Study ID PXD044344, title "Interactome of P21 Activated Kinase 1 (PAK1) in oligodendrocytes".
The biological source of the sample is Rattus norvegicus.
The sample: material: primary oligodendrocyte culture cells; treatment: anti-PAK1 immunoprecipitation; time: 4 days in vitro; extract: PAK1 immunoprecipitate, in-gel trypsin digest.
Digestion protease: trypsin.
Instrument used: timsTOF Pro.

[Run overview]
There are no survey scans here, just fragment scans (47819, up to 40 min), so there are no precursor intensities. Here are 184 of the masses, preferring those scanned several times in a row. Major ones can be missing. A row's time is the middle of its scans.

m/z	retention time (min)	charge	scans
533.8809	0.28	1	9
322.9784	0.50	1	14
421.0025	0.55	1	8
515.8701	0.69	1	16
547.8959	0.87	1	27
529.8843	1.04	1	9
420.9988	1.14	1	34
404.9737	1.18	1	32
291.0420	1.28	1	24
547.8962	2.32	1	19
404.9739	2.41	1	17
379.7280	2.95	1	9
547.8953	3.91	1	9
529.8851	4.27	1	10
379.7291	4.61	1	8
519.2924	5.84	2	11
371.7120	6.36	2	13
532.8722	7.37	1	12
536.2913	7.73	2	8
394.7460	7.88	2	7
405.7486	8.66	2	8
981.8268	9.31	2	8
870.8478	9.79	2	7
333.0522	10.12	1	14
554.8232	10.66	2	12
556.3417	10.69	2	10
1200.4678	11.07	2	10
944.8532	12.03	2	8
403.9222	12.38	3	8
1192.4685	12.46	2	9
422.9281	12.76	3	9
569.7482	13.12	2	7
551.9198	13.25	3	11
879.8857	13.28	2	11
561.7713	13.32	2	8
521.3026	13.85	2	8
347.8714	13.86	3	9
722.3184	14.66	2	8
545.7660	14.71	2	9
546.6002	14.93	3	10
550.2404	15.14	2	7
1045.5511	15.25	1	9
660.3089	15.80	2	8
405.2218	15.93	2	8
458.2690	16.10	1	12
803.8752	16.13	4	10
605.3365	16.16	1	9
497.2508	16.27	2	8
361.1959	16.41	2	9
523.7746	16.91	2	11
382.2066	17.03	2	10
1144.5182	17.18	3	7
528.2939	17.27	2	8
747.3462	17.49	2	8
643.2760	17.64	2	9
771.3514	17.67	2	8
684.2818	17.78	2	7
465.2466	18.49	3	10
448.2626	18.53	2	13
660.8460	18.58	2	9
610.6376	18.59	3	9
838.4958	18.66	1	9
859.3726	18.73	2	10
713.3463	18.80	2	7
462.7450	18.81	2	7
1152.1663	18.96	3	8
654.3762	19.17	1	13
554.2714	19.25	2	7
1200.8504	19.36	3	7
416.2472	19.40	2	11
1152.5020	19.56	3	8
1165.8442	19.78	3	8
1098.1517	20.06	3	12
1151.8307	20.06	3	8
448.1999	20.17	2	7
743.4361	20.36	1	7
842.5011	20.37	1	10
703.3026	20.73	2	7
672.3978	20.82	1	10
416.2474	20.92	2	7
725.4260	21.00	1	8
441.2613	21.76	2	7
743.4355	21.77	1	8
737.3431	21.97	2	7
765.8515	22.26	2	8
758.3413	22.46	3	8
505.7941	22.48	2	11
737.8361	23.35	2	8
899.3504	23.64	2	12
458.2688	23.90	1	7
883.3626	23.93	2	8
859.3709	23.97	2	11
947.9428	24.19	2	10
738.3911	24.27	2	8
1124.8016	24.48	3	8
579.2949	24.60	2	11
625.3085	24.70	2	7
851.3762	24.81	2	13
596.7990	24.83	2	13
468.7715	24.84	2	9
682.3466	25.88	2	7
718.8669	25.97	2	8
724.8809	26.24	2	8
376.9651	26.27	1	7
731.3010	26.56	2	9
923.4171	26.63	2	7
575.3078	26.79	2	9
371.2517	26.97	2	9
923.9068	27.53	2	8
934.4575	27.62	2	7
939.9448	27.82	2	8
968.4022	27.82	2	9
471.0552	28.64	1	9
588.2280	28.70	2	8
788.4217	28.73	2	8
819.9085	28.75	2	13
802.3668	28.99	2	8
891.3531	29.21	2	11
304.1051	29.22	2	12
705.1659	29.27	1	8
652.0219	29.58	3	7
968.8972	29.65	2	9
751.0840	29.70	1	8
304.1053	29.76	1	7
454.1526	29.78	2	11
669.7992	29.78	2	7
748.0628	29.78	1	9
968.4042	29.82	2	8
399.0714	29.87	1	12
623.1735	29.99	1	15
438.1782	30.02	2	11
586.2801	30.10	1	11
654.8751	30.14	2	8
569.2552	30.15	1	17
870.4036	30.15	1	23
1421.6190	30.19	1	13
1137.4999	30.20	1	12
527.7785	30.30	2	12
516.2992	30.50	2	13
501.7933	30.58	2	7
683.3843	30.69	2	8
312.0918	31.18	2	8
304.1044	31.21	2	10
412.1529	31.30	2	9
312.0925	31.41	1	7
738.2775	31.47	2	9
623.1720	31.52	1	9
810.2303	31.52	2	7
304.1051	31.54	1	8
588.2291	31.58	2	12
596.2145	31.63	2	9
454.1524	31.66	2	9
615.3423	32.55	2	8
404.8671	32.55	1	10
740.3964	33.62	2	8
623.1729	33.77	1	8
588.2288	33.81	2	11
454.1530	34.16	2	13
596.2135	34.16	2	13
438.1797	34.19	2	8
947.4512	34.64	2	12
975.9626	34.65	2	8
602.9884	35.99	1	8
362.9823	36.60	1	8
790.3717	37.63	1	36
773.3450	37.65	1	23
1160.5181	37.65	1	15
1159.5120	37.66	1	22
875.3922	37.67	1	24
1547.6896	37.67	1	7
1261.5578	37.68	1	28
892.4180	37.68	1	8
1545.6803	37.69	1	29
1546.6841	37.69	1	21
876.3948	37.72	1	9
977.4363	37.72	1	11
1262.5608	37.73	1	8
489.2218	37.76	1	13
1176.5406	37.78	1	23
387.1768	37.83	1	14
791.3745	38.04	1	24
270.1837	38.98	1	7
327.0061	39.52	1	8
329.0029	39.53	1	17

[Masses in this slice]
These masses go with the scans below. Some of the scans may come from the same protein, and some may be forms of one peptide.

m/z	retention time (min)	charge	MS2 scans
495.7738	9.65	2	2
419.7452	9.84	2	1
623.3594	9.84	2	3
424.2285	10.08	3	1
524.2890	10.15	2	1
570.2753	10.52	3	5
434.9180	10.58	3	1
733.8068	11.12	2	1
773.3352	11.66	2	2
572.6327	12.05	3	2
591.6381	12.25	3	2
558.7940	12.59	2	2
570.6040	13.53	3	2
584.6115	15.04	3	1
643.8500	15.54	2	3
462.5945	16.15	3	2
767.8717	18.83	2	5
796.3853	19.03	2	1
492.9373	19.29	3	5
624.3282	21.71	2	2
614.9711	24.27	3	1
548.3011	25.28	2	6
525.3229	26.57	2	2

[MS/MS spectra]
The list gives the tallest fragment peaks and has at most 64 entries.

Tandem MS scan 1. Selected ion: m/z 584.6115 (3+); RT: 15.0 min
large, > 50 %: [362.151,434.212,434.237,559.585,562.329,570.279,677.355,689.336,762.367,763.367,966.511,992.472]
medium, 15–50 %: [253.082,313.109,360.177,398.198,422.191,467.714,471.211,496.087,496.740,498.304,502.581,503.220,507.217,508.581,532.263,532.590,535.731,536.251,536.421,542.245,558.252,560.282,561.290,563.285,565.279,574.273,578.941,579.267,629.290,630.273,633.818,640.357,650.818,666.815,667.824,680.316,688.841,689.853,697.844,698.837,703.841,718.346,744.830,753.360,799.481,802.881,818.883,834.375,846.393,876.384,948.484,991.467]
ID: [Carbamyl]-NAEQFKDQADKASTR (0.65)
Fragment assignments: y4+ (434.237), y5+ (562.329), y6+ (677.355), y9+ (991.467), y10++ (560.282), y11++ (633.818), y12++ (697.844), y13++ (762.367), y13+++ (508.581), y14+++ (532.263), b7+ (876.384), y12-H2O++ (688.841), y12-NH3++ (689.336), y13-H2O++ (753.360), precursor-NH3+++ (578.941)

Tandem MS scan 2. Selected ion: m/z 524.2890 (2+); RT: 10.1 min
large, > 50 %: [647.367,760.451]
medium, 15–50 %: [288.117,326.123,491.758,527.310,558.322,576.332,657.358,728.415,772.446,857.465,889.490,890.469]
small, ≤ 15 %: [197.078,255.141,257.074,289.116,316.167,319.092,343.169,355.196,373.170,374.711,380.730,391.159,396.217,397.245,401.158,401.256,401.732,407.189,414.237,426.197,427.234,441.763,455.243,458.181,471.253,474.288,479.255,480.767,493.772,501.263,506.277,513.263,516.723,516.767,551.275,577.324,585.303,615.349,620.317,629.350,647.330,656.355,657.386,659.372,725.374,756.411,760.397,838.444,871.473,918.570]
ID: [Carbamidomethyl]-TELADKVSK (0.75)
Fragment assignments: y5+ (576.332), y6+ (647.367), y7+ (760.451), y7++ (380.730), y8+ (889.490), b2+ (288.117), y5-H2O+ (558.322)

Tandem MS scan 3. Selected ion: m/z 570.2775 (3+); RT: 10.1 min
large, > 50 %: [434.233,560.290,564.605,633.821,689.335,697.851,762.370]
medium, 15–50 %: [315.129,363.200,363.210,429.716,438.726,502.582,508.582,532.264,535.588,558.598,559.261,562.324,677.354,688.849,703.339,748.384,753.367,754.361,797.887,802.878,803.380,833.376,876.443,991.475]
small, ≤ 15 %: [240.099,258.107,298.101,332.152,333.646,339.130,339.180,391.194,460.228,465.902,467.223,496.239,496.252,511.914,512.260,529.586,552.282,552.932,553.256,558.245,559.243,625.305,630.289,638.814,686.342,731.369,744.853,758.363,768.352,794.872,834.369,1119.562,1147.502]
ID: NAEQFKDQADKASTR (0.99)
Fragment assignments: y3+ (363.200), y4+ (434.233), y5+ (562.324), y6+ (677.354), y6++ (339.180), y7+ (748.384), y8+ (876.443), y8++ (438.726), y9+ (991.475), y9++ (496.239), y10+ (1119.562), y10++ (560.290), y11++ (633.821), y12++ (697.851), y13++ (762.370), y13+++ (508.582), y14++ (797.887), y14+++ (532.264), b3+ (315.129), b7+ (833.376), b10+ (1147.502), y7-NH3+ (731.369), y8-H2O++ (429.716), y11-NH3++ (625.305), y12-H2O++ (688.849), y12-NH3++ (689.335), y13-H2O++ (753.367), b3-NH3+ (298.101), precursor-NH3+++ (564.605), internal EQ (258.107), internal FKD (391.194)

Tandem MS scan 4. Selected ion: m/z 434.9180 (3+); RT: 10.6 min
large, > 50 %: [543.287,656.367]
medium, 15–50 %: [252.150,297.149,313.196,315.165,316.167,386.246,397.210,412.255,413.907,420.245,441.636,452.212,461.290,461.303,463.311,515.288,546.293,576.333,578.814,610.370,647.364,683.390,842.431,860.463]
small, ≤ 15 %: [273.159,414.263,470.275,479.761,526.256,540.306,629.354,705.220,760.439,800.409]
ID: [Carbamidomethyl]-VRTELADKVSK (0.65)
Fragment assignments: y4+ (461.303), y5+ (576.333), y6+ (647.364), b2+ (313.196), b4+ (543.287), b5+ (656.367), b7+ (842.431), b10++ (578.814), y6-H2O+ (629.354), b3-NH3+ (397.210), b4-NH3+ (526.256), a3+ (386.246), a4+ (515.288), internal ADK (315.165)

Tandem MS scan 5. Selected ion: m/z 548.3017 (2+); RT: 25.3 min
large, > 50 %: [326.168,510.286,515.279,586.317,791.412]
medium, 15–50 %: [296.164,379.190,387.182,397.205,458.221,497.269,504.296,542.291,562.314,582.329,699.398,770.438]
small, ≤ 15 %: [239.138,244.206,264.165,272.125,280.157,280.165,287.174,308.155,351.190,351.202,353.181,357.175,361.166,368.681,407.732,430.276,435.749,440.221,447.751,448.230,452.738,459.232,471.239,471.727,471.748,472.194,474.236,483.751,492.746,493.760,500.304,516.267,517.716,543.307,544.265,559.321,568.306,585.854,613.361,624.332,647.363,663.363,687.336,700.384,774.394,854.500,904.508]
ID: no confident match

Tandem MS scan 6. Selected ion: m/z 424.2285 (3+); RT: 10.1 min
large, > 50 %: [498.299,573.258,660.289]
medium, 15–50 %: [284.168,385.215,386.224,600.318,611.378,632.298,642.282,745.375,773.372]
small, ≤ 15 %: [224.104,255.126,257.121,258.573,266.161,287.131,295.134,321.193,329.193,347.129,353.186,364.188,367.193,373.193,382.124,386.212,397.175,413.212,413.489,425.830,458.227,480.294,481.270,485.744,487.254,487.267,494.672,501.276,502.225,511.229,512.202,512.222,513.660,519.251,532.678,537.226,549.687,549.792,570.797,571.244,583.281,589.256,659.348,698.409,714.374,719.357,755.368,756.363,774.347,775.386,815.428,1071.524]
ID: ATREDSLLTHK (0.99)
Fragment assignments: y2+ (284.168), y3+ (385.215), y4+ (498.299), y5+ (611.378), y6+ (698.409), y9++ (549.792), y10++ (600.318), b3+ (329.193), b4+ (458.227), b5+ (573.258), b5++ (287.131), b6+ (660.289), b7+ (773.372), y4-H2O+ (480.294), y4-NH3+ (481.270), b6-H2O+ (642.282), b7-H2O+ (755.368), b9-NH3++ (485.744), a7+ (745.375)

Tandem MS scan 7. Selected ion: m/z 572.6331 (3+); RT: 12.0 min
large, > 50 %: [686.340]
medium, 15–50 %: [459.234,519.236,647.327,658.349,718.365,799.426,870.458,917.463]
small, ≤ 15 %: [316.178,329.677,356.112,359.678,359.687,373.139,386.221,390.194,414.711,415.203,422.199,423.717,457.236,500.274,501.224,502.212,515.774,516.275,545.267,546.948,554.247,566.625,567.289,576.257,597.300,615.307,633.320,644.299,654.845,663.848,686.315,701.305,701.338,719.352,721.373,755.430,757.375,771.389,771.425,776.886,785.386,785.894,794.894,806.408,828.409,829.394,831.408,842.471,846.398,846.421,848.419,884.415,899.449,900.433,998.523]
ID: ASREEILAQAKENEK (0.99)
Fragment assignments: y3+ (390.194), y4+ (519.236), y5+ (647.327), y6+ (718.365), y6++ (359.687), y7+ (846.421), y7++ (423.717), y8+ (917.463), y8++ (459.234), y9++ (515.774), b6+ (686.340), b7+ (799.426), b8+ (870.458), b9+ (998.523), b12++ (663.848), b14++ (785.386), y4-H2O+ (501.224), y4-NH3+ (502.212), y6-NH3+ (701.338), y7-H2O+ (828.409), y7-NH3+ (829.394), y7-H2O++ (414.711), y7-NH3++ (415.203), y8-H2O+ (899.449), y8-NH3+ (900.433), b12-H2O++ (654.845), a6+ (658.349), a7+ (771.425), precursor-H2O+++ (566.625), internal QAKE (457.236), y9++ isotope (516.275), b14++ isotope (785.894)

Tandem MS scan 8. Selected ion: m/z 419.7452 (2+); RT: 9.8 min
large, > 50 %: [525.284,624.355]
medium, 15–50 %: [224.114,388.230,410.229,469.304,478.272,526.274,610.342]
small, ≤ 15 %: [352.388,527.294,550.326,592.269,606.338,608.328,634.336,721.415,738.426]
ID: TLVHVNR (0.98)
Fragment assignments: y3+ (388.230), y4+ (525.284), y5+ (624.355), b5+ (550.326)

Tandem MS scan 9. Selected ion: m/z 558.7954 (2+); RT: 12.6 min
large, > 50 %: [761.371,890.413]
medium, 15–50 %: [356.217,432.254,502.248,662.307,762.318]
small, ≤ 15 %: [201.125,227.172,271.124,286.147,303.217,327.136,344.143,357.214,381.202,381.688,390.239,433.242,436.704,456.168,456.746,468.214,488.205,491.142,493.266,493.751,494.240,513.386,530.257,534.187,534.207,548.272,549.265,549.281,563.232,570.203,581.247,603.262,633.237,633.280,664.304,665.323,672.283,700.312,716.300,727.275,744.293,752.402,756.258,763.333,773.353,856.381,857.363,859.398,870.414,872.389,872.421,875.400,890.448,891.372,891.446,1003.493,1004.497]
ID: LIEVDDERK (0.99)
Fragment assignments: y2+ (303.217), y3+ (432.254), y5+ (662.307), y6+ (761.371), y7+ (890.413), y8+ (1003.493), y8++ (502.248), b2+ (227.172), b3+ (356.217), y4-NH3+ (530.257), y7-H2O+ (872.421), y7-H2O++ (436.704), internal ER (286.147), internal EVD (344.143), y8+ isotope (1004.497)

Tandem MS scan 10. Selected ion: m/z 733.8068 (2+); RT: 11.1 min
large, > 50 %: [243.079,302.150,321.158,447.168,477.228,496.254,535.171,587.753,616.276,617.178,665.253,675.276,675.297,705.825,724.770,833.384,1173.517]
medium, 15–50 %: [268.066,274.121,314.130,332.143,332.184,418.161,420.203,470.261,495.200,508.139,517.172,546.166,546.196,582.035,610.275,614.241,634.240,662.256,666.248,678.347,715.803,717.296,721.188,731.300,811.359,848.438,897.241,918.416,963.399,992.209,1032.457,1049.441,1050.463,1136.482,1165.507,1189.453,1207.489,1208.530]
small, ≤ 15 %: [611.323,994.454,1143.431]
ID: VC[Carbamidomethyl]ASSEPVC[Carbamidomethyl]GSDAK (0.75)
Fragment assignments: y4+ (420.203), y5+ (477.228), y8+ (833.384), y10+ (1049.441), y11+ (1136.482), b6+ (634.240), b7+ (731.300), y13-H2O++ (675.276)

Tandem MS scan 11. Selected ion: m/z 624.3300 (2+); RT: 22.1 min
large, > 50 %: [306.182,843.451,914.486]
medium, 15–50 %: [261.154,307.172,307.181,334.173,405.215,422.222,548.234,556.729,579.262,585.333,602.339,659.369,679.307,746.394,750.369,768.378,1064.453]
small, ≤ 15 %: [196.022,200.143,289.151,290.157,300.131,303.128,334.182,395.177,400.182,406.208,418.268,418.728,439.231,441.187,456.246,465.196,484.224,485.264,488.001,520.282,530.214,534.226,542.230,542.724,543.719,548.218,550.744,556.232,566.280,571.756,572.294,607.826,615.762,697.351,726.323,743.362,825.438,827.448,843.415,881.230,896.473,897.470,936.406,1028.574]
ID: [Carbamidomethyl]-YLAPSGPSGTLK (0.65)
Fragment assignments: y4+ (418.268), y6+ (602.339), y7+ (659.369), y8+ (746.394), y9+ (843.451), y9++ (422.222), y10+ (914.486), b2+ (334.173), b3+ (405.215), b7+ (743.362), y6-NH3+ (585.333), y9-H2O+ (825.438), y10-H2O+ (896.473), y10-NH3+ (897.470), a2+ (306.182)

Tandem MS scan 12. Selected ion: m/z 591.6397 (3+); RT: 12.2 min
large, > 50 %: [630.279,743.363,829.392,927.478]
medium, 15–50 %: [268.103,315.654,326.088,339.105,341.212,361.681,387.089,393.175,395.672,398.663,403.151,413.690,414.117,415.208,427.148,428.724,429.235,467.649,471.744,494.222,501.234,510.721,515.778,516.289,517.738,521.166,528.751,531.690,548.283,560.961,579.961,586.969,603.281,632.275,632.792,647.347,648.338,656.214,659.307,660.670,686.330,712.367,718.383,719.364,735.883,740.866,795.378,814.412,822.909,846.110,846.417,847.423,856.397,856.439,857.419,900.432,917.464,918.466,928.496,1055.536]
ID: [Carbamidomethyl]-ASREEILAQAKENEK (0.35); or ASRE[Carbamidomethyl]EILAQAKENEK (0.20); or ASREE[Carbamidomethyl]ILAQAKENEK (0.10)
Fragment assignments, assuming the first: y5+ (647.347), y6+ (718.383), y7+ (846.417), y8+ (917.464), y9++ (515.778), y14++ (822.909), b4+ (501.234), b5+ (630.279), b6+ (743.363), b7+ (856.439), b7++ (428.724), b8+ (927.478), b9+ (1055.536), y5-NH3++ (315.654), y7-NH3+ (829.392), y7-NH3++ (415.208), y8-NH3+ (900.432), y14-NH3++ (814.412), b13-NH3++ (740.866)

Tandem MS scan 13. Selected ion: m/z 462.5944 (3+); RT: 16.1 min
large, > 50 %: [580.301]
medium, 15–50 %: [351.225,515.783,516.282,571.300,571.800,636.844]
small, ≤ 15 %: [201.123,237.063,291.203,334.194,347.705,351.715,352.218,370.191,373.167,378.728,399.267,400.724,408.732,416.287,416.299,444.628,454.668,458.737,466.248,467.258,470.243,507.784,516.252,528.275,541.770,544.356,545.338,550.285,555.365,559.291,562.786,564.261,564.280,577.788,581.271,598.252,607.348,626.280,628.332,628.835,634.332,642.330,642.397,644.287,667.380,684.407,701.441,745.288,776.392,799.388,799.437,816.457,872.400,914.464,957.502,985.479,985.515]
ID: LIEVDDERKLR (0.99)
Fragment assignments: y3+ (416.299), y5+ (701.441), y5++ (351.225), y6+ (816.457), y6++ (408.732), y7++ (466.248), y8++ (515.783), y9++ (580.301), y10++ (636.844), y3-NH3+ (399.267), y4-NH3+ (555.365), y5-NH3+ (684.407), y6-NH3+ (799.437), y7-NH3+ (914.464), y9-H2O++ (571.300), y9-NH3++ (571.800), y10-NH3++ (628.332), y8++ isotope (516.282), y10-NH3++ isotope (628.835)

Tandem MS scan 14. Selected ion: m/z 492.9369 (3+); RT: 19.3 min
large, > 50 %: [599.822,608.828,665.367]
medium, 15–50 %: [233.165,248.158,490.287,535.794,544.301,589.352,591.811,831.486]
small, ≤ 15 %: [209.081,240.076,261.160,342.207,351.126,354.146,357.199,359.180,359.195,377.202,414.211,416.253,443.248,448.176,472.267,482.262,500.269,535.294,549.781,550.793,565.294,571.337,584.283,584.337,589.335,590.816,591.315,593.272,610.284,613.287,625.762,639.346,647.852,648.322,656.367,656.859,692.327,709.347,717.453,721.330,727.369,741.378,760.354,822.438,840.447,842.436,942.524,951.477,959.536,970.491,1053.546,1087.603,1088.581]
ID: FLEQQNKVLETK (0.99)
Fragment assignments: y2+ (248.158), y3+ (377.202), y4+ (490.287), y5+ (589.352), y6+ (717.453), y7+ (831.486), y7++ (416.253), y8+ (959.536), y9+ (1087.603), y9++ (544.301), y10++ (608.828), y11++ (665.367), b2+ (261.160), b6+ (760.354), y3-H2O+ (359.195), y4-H2O+ (472.267), y5-H2O+ (571.337), y8-NH3+ (942.524), y9-H2O++ (535.294), y9-NH3++ (535.794), y10-H2O++ (599.822), y11-H2O++ (656.367), b8-NH3+ (970.491), b11-H2O++ (656.859), a2+ (233.165), internal VLET (443.248)

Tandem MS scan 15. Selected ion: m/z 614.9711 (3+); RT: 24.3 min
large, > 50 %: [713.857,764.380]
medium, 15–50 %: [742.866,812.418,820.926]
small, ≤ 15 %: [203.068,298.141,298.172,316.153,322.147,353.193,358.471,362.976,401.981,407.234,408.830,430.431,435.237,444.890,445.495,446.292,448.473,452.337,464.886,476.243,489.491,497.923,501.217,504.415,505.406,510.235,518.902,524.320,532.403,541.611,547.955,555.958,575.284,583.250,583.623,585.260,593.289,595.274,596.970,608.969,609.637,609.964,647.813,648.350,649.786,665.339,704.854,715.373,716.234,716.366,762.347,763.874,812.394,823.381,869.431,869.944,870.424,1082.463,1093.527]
ID: DSLTPVHGTTADSDSVLK (0.90)
Fragment assignments: y4+ (446.292), y6+ (648.350), y11+ (1093.527), y13++ (665.339), y14++ (713.857), y15++ (764.380), y16++ (820.926), b2+ (203.068), b3+ (316.153), y10-NH3++ (510.235), y14-H2O++ (704.854), y16-NH3++ (812.418), b3-H2O+ (298.141), precursor-H2O+++ (608.969), internal TPV (298.172)

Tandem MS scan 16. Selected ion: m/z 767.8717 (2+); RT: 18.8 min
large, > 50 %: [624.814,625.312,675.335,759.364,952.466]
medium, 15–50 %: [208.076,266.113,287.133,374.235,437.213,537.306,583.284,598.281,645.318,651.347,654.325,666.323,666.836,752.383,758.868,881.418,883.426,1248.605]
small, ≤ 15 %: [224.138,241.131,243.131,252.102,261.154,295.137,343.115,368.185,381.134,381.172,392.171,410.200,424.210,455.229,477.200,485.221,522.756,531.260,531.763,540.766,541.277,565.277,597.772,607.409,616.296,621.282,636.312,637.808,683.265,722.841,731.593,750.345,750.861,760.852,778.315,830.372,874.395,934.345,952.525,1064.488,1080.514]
ID: GQTPAQAETNYLNK (0.99)
Fragment assignments: y2+ (261.154), y3+ (374.235), y4+ (537.306), y5+ (651.347), y6+ (752.383), y7+ (881.418), y8+ (952.466), y9+ (1080.514), y9++ (540.766), y11+ (1248.605), y11++ (624.814), y12++ (675.335), b3+ (287.133), b5+ (455.229), b6+ (583.284), b7+ (654.325), y9-H2O++ (531.763), y11-NH3++ (616.296), y12-H2O++ (666.323), y12-NH3++ (666.836), b5-H2O+ (437.213), b6-H2O+ (565.277), b7-H2O+ (636.312), precursor-H2O++ (758.868), precursor-NH3++ (759.364), internal PAQAET (598.281), y11++ isotope (625.312)

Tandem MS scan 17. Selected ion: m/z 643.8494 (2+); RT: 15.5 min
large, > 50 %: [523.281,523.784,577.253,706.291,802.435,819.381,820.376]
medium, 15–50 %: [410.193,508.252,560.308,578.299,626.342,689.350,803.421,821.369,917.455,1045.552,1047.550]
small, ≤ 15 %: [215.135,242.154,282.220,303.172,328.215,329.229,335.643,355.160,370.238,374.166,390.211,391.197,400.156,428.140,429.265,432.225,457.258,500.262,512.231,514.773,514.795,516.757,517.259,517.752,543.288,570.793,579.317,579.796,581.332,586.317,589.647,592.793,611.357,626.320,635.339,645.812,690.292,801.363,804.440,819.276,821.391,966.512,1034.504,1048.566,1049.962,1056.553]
ID: LQKDLEGLSQR (0.99)
Fragment assignments: y2+ (303.172), y3+ (390.211), y5+ (560.308), y6+ (689.350), y7+ (802.435), y8+ (917.455), y9+ (1045.552), y9++ (523.281), b2+ (242.154), b3+ (370.238), y5-NH3+ (543.288), y9-NH3++ (514.773), y10-H2O++ (578.299), b5-NH3+ (581.332), b9-H2O+ (966.512), precursor-NH3++ (635.339), y9++ isotope (523.784)

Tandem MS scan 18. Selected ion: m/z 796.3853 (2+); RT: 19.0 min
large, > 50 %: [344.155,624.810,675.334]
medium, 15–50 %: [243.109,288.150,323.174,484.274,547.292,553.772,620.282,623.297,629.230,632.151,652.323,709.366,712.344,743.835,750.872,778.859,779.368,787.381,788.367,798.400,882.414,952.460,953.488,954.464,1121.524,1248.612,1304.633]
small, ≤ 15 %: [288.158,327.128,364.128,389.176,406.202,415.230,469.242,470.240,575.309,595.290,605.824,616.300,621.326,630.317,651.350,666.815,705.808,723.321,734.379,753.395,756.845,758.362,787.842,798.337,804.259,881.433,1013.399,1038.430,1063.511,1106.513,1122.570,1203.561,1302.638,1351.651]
ID: [Carbamidomethyl]-GQTPAQAETNYLNK (0.40)
Fragment assignments: y5+ (651.350), y7+ (881.433), y8+ (952.460), y11+ (1248.612), y11++ (624.810), y12++ (675.334), b2+ (243.109), b3+ (344.155), y6-H2O+ (734.379), y9-NH3+ (1063.511), y11-NH3++ (616.300), y12-NH3++ (666.815), b3-NH3+ (327.128), b10-NH3+ (1038.430), precursor-H2O++ (787.381)

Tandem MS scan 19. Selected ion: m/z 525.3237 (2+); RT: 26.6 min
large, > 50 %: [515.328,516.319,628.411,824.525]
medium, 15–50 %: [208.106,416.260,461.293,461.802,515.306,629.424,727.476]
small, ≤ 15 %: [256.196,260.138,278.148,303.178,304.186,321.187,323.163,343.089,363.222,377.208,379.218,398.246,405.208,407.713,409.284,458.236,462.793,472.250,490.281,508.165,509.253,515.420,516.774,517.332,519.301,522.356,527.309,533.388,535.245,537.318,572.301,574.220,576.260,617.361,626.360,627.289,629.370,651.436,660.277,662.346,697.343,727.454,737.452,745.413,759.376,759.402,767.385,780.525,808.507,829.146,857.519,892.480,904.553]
ID: QPPVIVLQR (0.99)
Fragment assignments: y2+ (303.178), y3+ (416.260), y4+ (515.328), y5+ (628.411), y6+ (727.476), y7+ (824.525), y8++ (461.293), y3-H2O+ (398.246), y8-NH3+ (904.553), b2-H2O+ (208.106), b4-NH3+ (405.208), b6-NH3+ (617.361), b8-H2O+ (857.519), precursor-H2O++ (516.319)

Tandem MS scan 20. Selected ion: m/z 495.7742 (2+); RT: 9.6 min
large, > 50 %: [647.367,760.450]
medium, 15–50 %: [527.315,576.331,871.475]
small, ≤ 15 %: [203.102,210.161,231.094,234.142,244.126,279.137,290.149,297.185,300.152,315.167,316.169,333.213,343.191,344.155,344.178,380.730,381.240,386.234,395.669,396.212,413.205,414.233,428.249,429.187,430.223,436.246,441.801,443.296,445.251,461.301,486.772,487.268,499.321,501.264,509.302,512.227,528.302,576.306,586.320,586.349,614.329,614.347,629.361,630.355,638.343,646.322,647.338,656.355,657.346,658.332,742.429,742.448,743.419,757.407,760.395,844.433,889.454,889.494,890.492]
ID: TELADKVSK (0.99)
Fragment assignments: y2+ (234.142), y3+ (333.213), y4+ (461.301), y5+ (576.331), y6+ (647.367), y7+ (760.450), y7++ (380.730), y8+ (889.494), y8++ (445.251), b2+ (231.094), b3+ (344.178), b6+ (658.332), b7+ (757.407), b8+ (844.433), y4-H2O+ (443.296), y6-H2O+ (629.361), y7-H2O+ (742.448), y7-NH3+ (743.419), y8-H2O+ (871.475), y8-H2O++ (436.246), b5-H2O+ (512.227), a2+ (203.102), precursor-H2O++ (486.772), precursor-NH3++ (487.268), internal DK (244.126), internal LAD (300.152), internal ADKV (414.233), internal LADK (428.249), internal DKVS (430.223)

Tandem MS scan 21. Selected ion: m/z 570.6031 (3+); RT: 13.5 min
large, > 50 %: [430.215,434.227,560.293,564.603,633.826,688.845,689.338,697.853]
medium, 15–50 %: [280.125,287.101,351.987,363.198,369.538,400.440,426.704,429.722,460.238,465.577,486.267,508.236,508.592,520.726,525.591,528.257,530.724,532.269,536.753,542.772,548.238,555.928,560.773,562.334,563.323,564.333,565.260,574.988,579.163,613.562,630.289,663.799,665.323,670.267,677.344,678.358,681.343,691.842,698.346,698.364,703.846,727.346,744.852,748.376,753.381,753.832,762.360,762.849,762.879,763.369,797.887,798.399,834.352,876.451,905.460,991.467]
Against scan 3, this peptide measures about 0.98 Da heavier. Recurring here: scan 3's y4+, y5+, y8+, y9+, y10++, y11++, y12++ and y14++. Moved by the same mass: scan 3's b7+ to 834.352.
ID: N[Deamidated]AEQFKDQADKASTR (0.85); or NAEQ[Deamidated]FKDQADKASTR (0.10)
Fragment assignments, assuming the first: y3+ (363.198), y4+ (434.227), y5+ (562.334), y8+ (876.451), y9+ (991.467), y10++ (560.293), y11++ (633.826), y12++ (697.853), y14++ (797.887), b7+ (834.352), y8-H2O++ (429.722), y8-NH3++ (430.215), y12-H2O++ (688.845), y12-NH3++ (689.338), y13-H2O++ (753.381), b9-H2O++ (508.236), b11-NH3++ (630.289), precursor-H2O+++ (564.603)

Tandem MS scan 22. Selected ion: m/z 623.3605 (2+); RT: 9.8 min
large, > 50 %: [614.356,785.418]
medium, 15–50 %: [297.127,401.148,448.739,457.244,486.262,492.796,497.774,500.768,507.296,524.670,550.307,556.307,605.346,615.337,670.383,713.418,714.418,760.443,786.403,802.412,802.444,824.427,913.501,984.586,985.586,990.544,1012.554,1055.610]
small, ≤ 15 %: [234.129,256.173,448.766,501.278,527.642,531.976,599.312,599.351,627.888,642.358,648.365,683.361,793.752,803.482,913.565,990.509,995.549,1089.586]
Compared with scan 20, this peptide measures about 255.17 Da heavier. Recurring here: that scan's y7+. Shifted by that mass: that scan's b2+ to 486.262 (b4+ here), b3+ to 599.351 (b5+ here), b6+ to 913.501 (b8+ here).
ID: VRTELADKVSK (0.99)
Fragment assignments: y7+ (760.443), y9+ (990.544), b2+ (256.173), b4+ (486.262), b5+ (599.351), b6+ (670.383), b7+ (785.418), b8+ (913.501), b9+ (1012.554), b10++ (550.307), b8-NH3++ (448.739), b9-NH3+ (995.549), b9-H2O++ (497.774), precursor-H2O++ (614.356)

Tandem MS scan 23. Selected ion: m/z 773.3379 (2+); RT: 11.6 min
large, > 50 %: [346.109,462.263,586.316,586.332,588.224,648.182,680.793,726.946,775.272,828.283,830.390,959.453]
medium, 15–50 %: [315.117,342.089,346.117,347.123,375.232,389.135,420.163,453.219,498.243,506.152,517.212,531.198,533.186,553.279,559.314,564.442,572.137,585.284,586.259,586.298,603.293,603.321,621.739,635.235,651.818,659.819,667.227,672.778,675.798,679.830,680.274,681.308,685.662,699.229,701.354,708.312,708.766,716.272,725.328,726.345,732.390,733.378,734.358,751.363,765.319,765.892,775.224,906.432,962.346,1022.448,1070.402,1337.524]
ID: [Carbamidomethyl]-GAC[Carbamidomethyl]GQGQEDPNSLR (0.70)
Fragment assignments: y3+ (375.232), y5+ (586.332), y6+ (701.354), y7+ (830.390), y12++ (680.793), b3+ (346.117), b5+ (531.198), b6+ (588.224), b7+ (716.272), b8-NH3+ (828.283)

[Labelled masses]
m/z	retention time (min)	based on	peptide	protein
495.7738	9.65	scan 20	TELADKVSK	Myh9
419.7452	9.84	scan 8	TLVHVNR	Eprs1
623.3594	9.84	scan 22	VRTELADKVSK	Myh9
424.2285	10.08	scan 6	ATREDSLLTHK	Epb41l5
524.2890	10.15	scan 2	[Carbamidomethyl]-TELADKVSK (uncertain)	Myh9, if the peptide is right
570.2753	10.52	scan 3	NAEQFKDQADKASTR	Myh9
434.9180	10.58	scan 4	[Carbamidomethyl]-VRTELADKVSK (uncertain)	Myh9, if the peptide is right
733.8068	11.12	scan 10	VC[Carbamidomethyl]ASSEPVC[Carbamidomethyl]GSDAK (uncertain)	Htra1, if the peptide is right
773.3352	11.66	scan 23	[Carbamidomethyl]-GAC[Carbamidomethyl]GQGQEDPNSLR (uncertain)	Htra1, if the peptide is right
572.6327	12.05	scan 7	ASREEILAQAKENEK	Myh9
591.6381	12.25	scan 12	[Carbamidomethyl]-ASREEILAQAKENEK (only a guess)	Myh9, if the peptide is right
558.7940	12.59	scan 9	LIEVDDERK	Rps6
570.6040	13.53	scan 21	N[Deamidated]AEQFKDQADKASTR (site uncertain)	Myh9
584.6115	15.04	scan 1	[Carbamyl]-NAEQFKDQADKASTR (uncertain)	Myh9, if the peptide is right
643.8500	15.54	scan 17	LQKDLEGLSQR	Myh9
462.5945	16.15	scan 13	LIEVDDERKLR	Rps6
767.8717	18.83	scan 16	GQTPAQAETNYLNK	Epb41l5
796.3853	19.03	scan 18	[Carbamidomethyl]-GQTPAQAETNYLNK (only a guess)	Epb41l5, if the peptide is right
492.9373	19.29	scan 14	FLEQQNKVLETK	KRT6A of Homo sapiens (or a close relative), a contaminant
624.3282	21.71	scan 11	[Carbamidomethyl]-YLAPSGPSGTLK (uncertain)	Fscn1, if the peptide is right
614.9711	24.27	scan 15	DSLTPVHGTTADSDSVLK	Epb41l5
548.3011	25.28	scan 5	not assigned	-
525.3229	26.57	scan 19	QPPVIVLQR	Htra1

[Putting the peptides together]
- Scans 3, 7, 17, 20, 21 and 22: 5 peptides of Myosin-9 (Myh9, Q62812). These scans cover residues 1267-1277, 1391-1401, 1660-1674 and 1858-1872 of its 1961 residues. Scans 1, 2, 4 and 12 may belong here too.
- Scans 6, 15 and 16: 3 peptides of Band 4.1-like protein 5 (Epb41l5, Q5FVG2). These scans cover residues 210-223, 576-586 and 610-627 of its 731 residues. Scan 18 may belong here too.
- Scans 9 and 13: 2 peptides of Small ribosomal subunit protein eS6 (Rps6, P62755). These scans cover residues 15-25 of its 249 residues.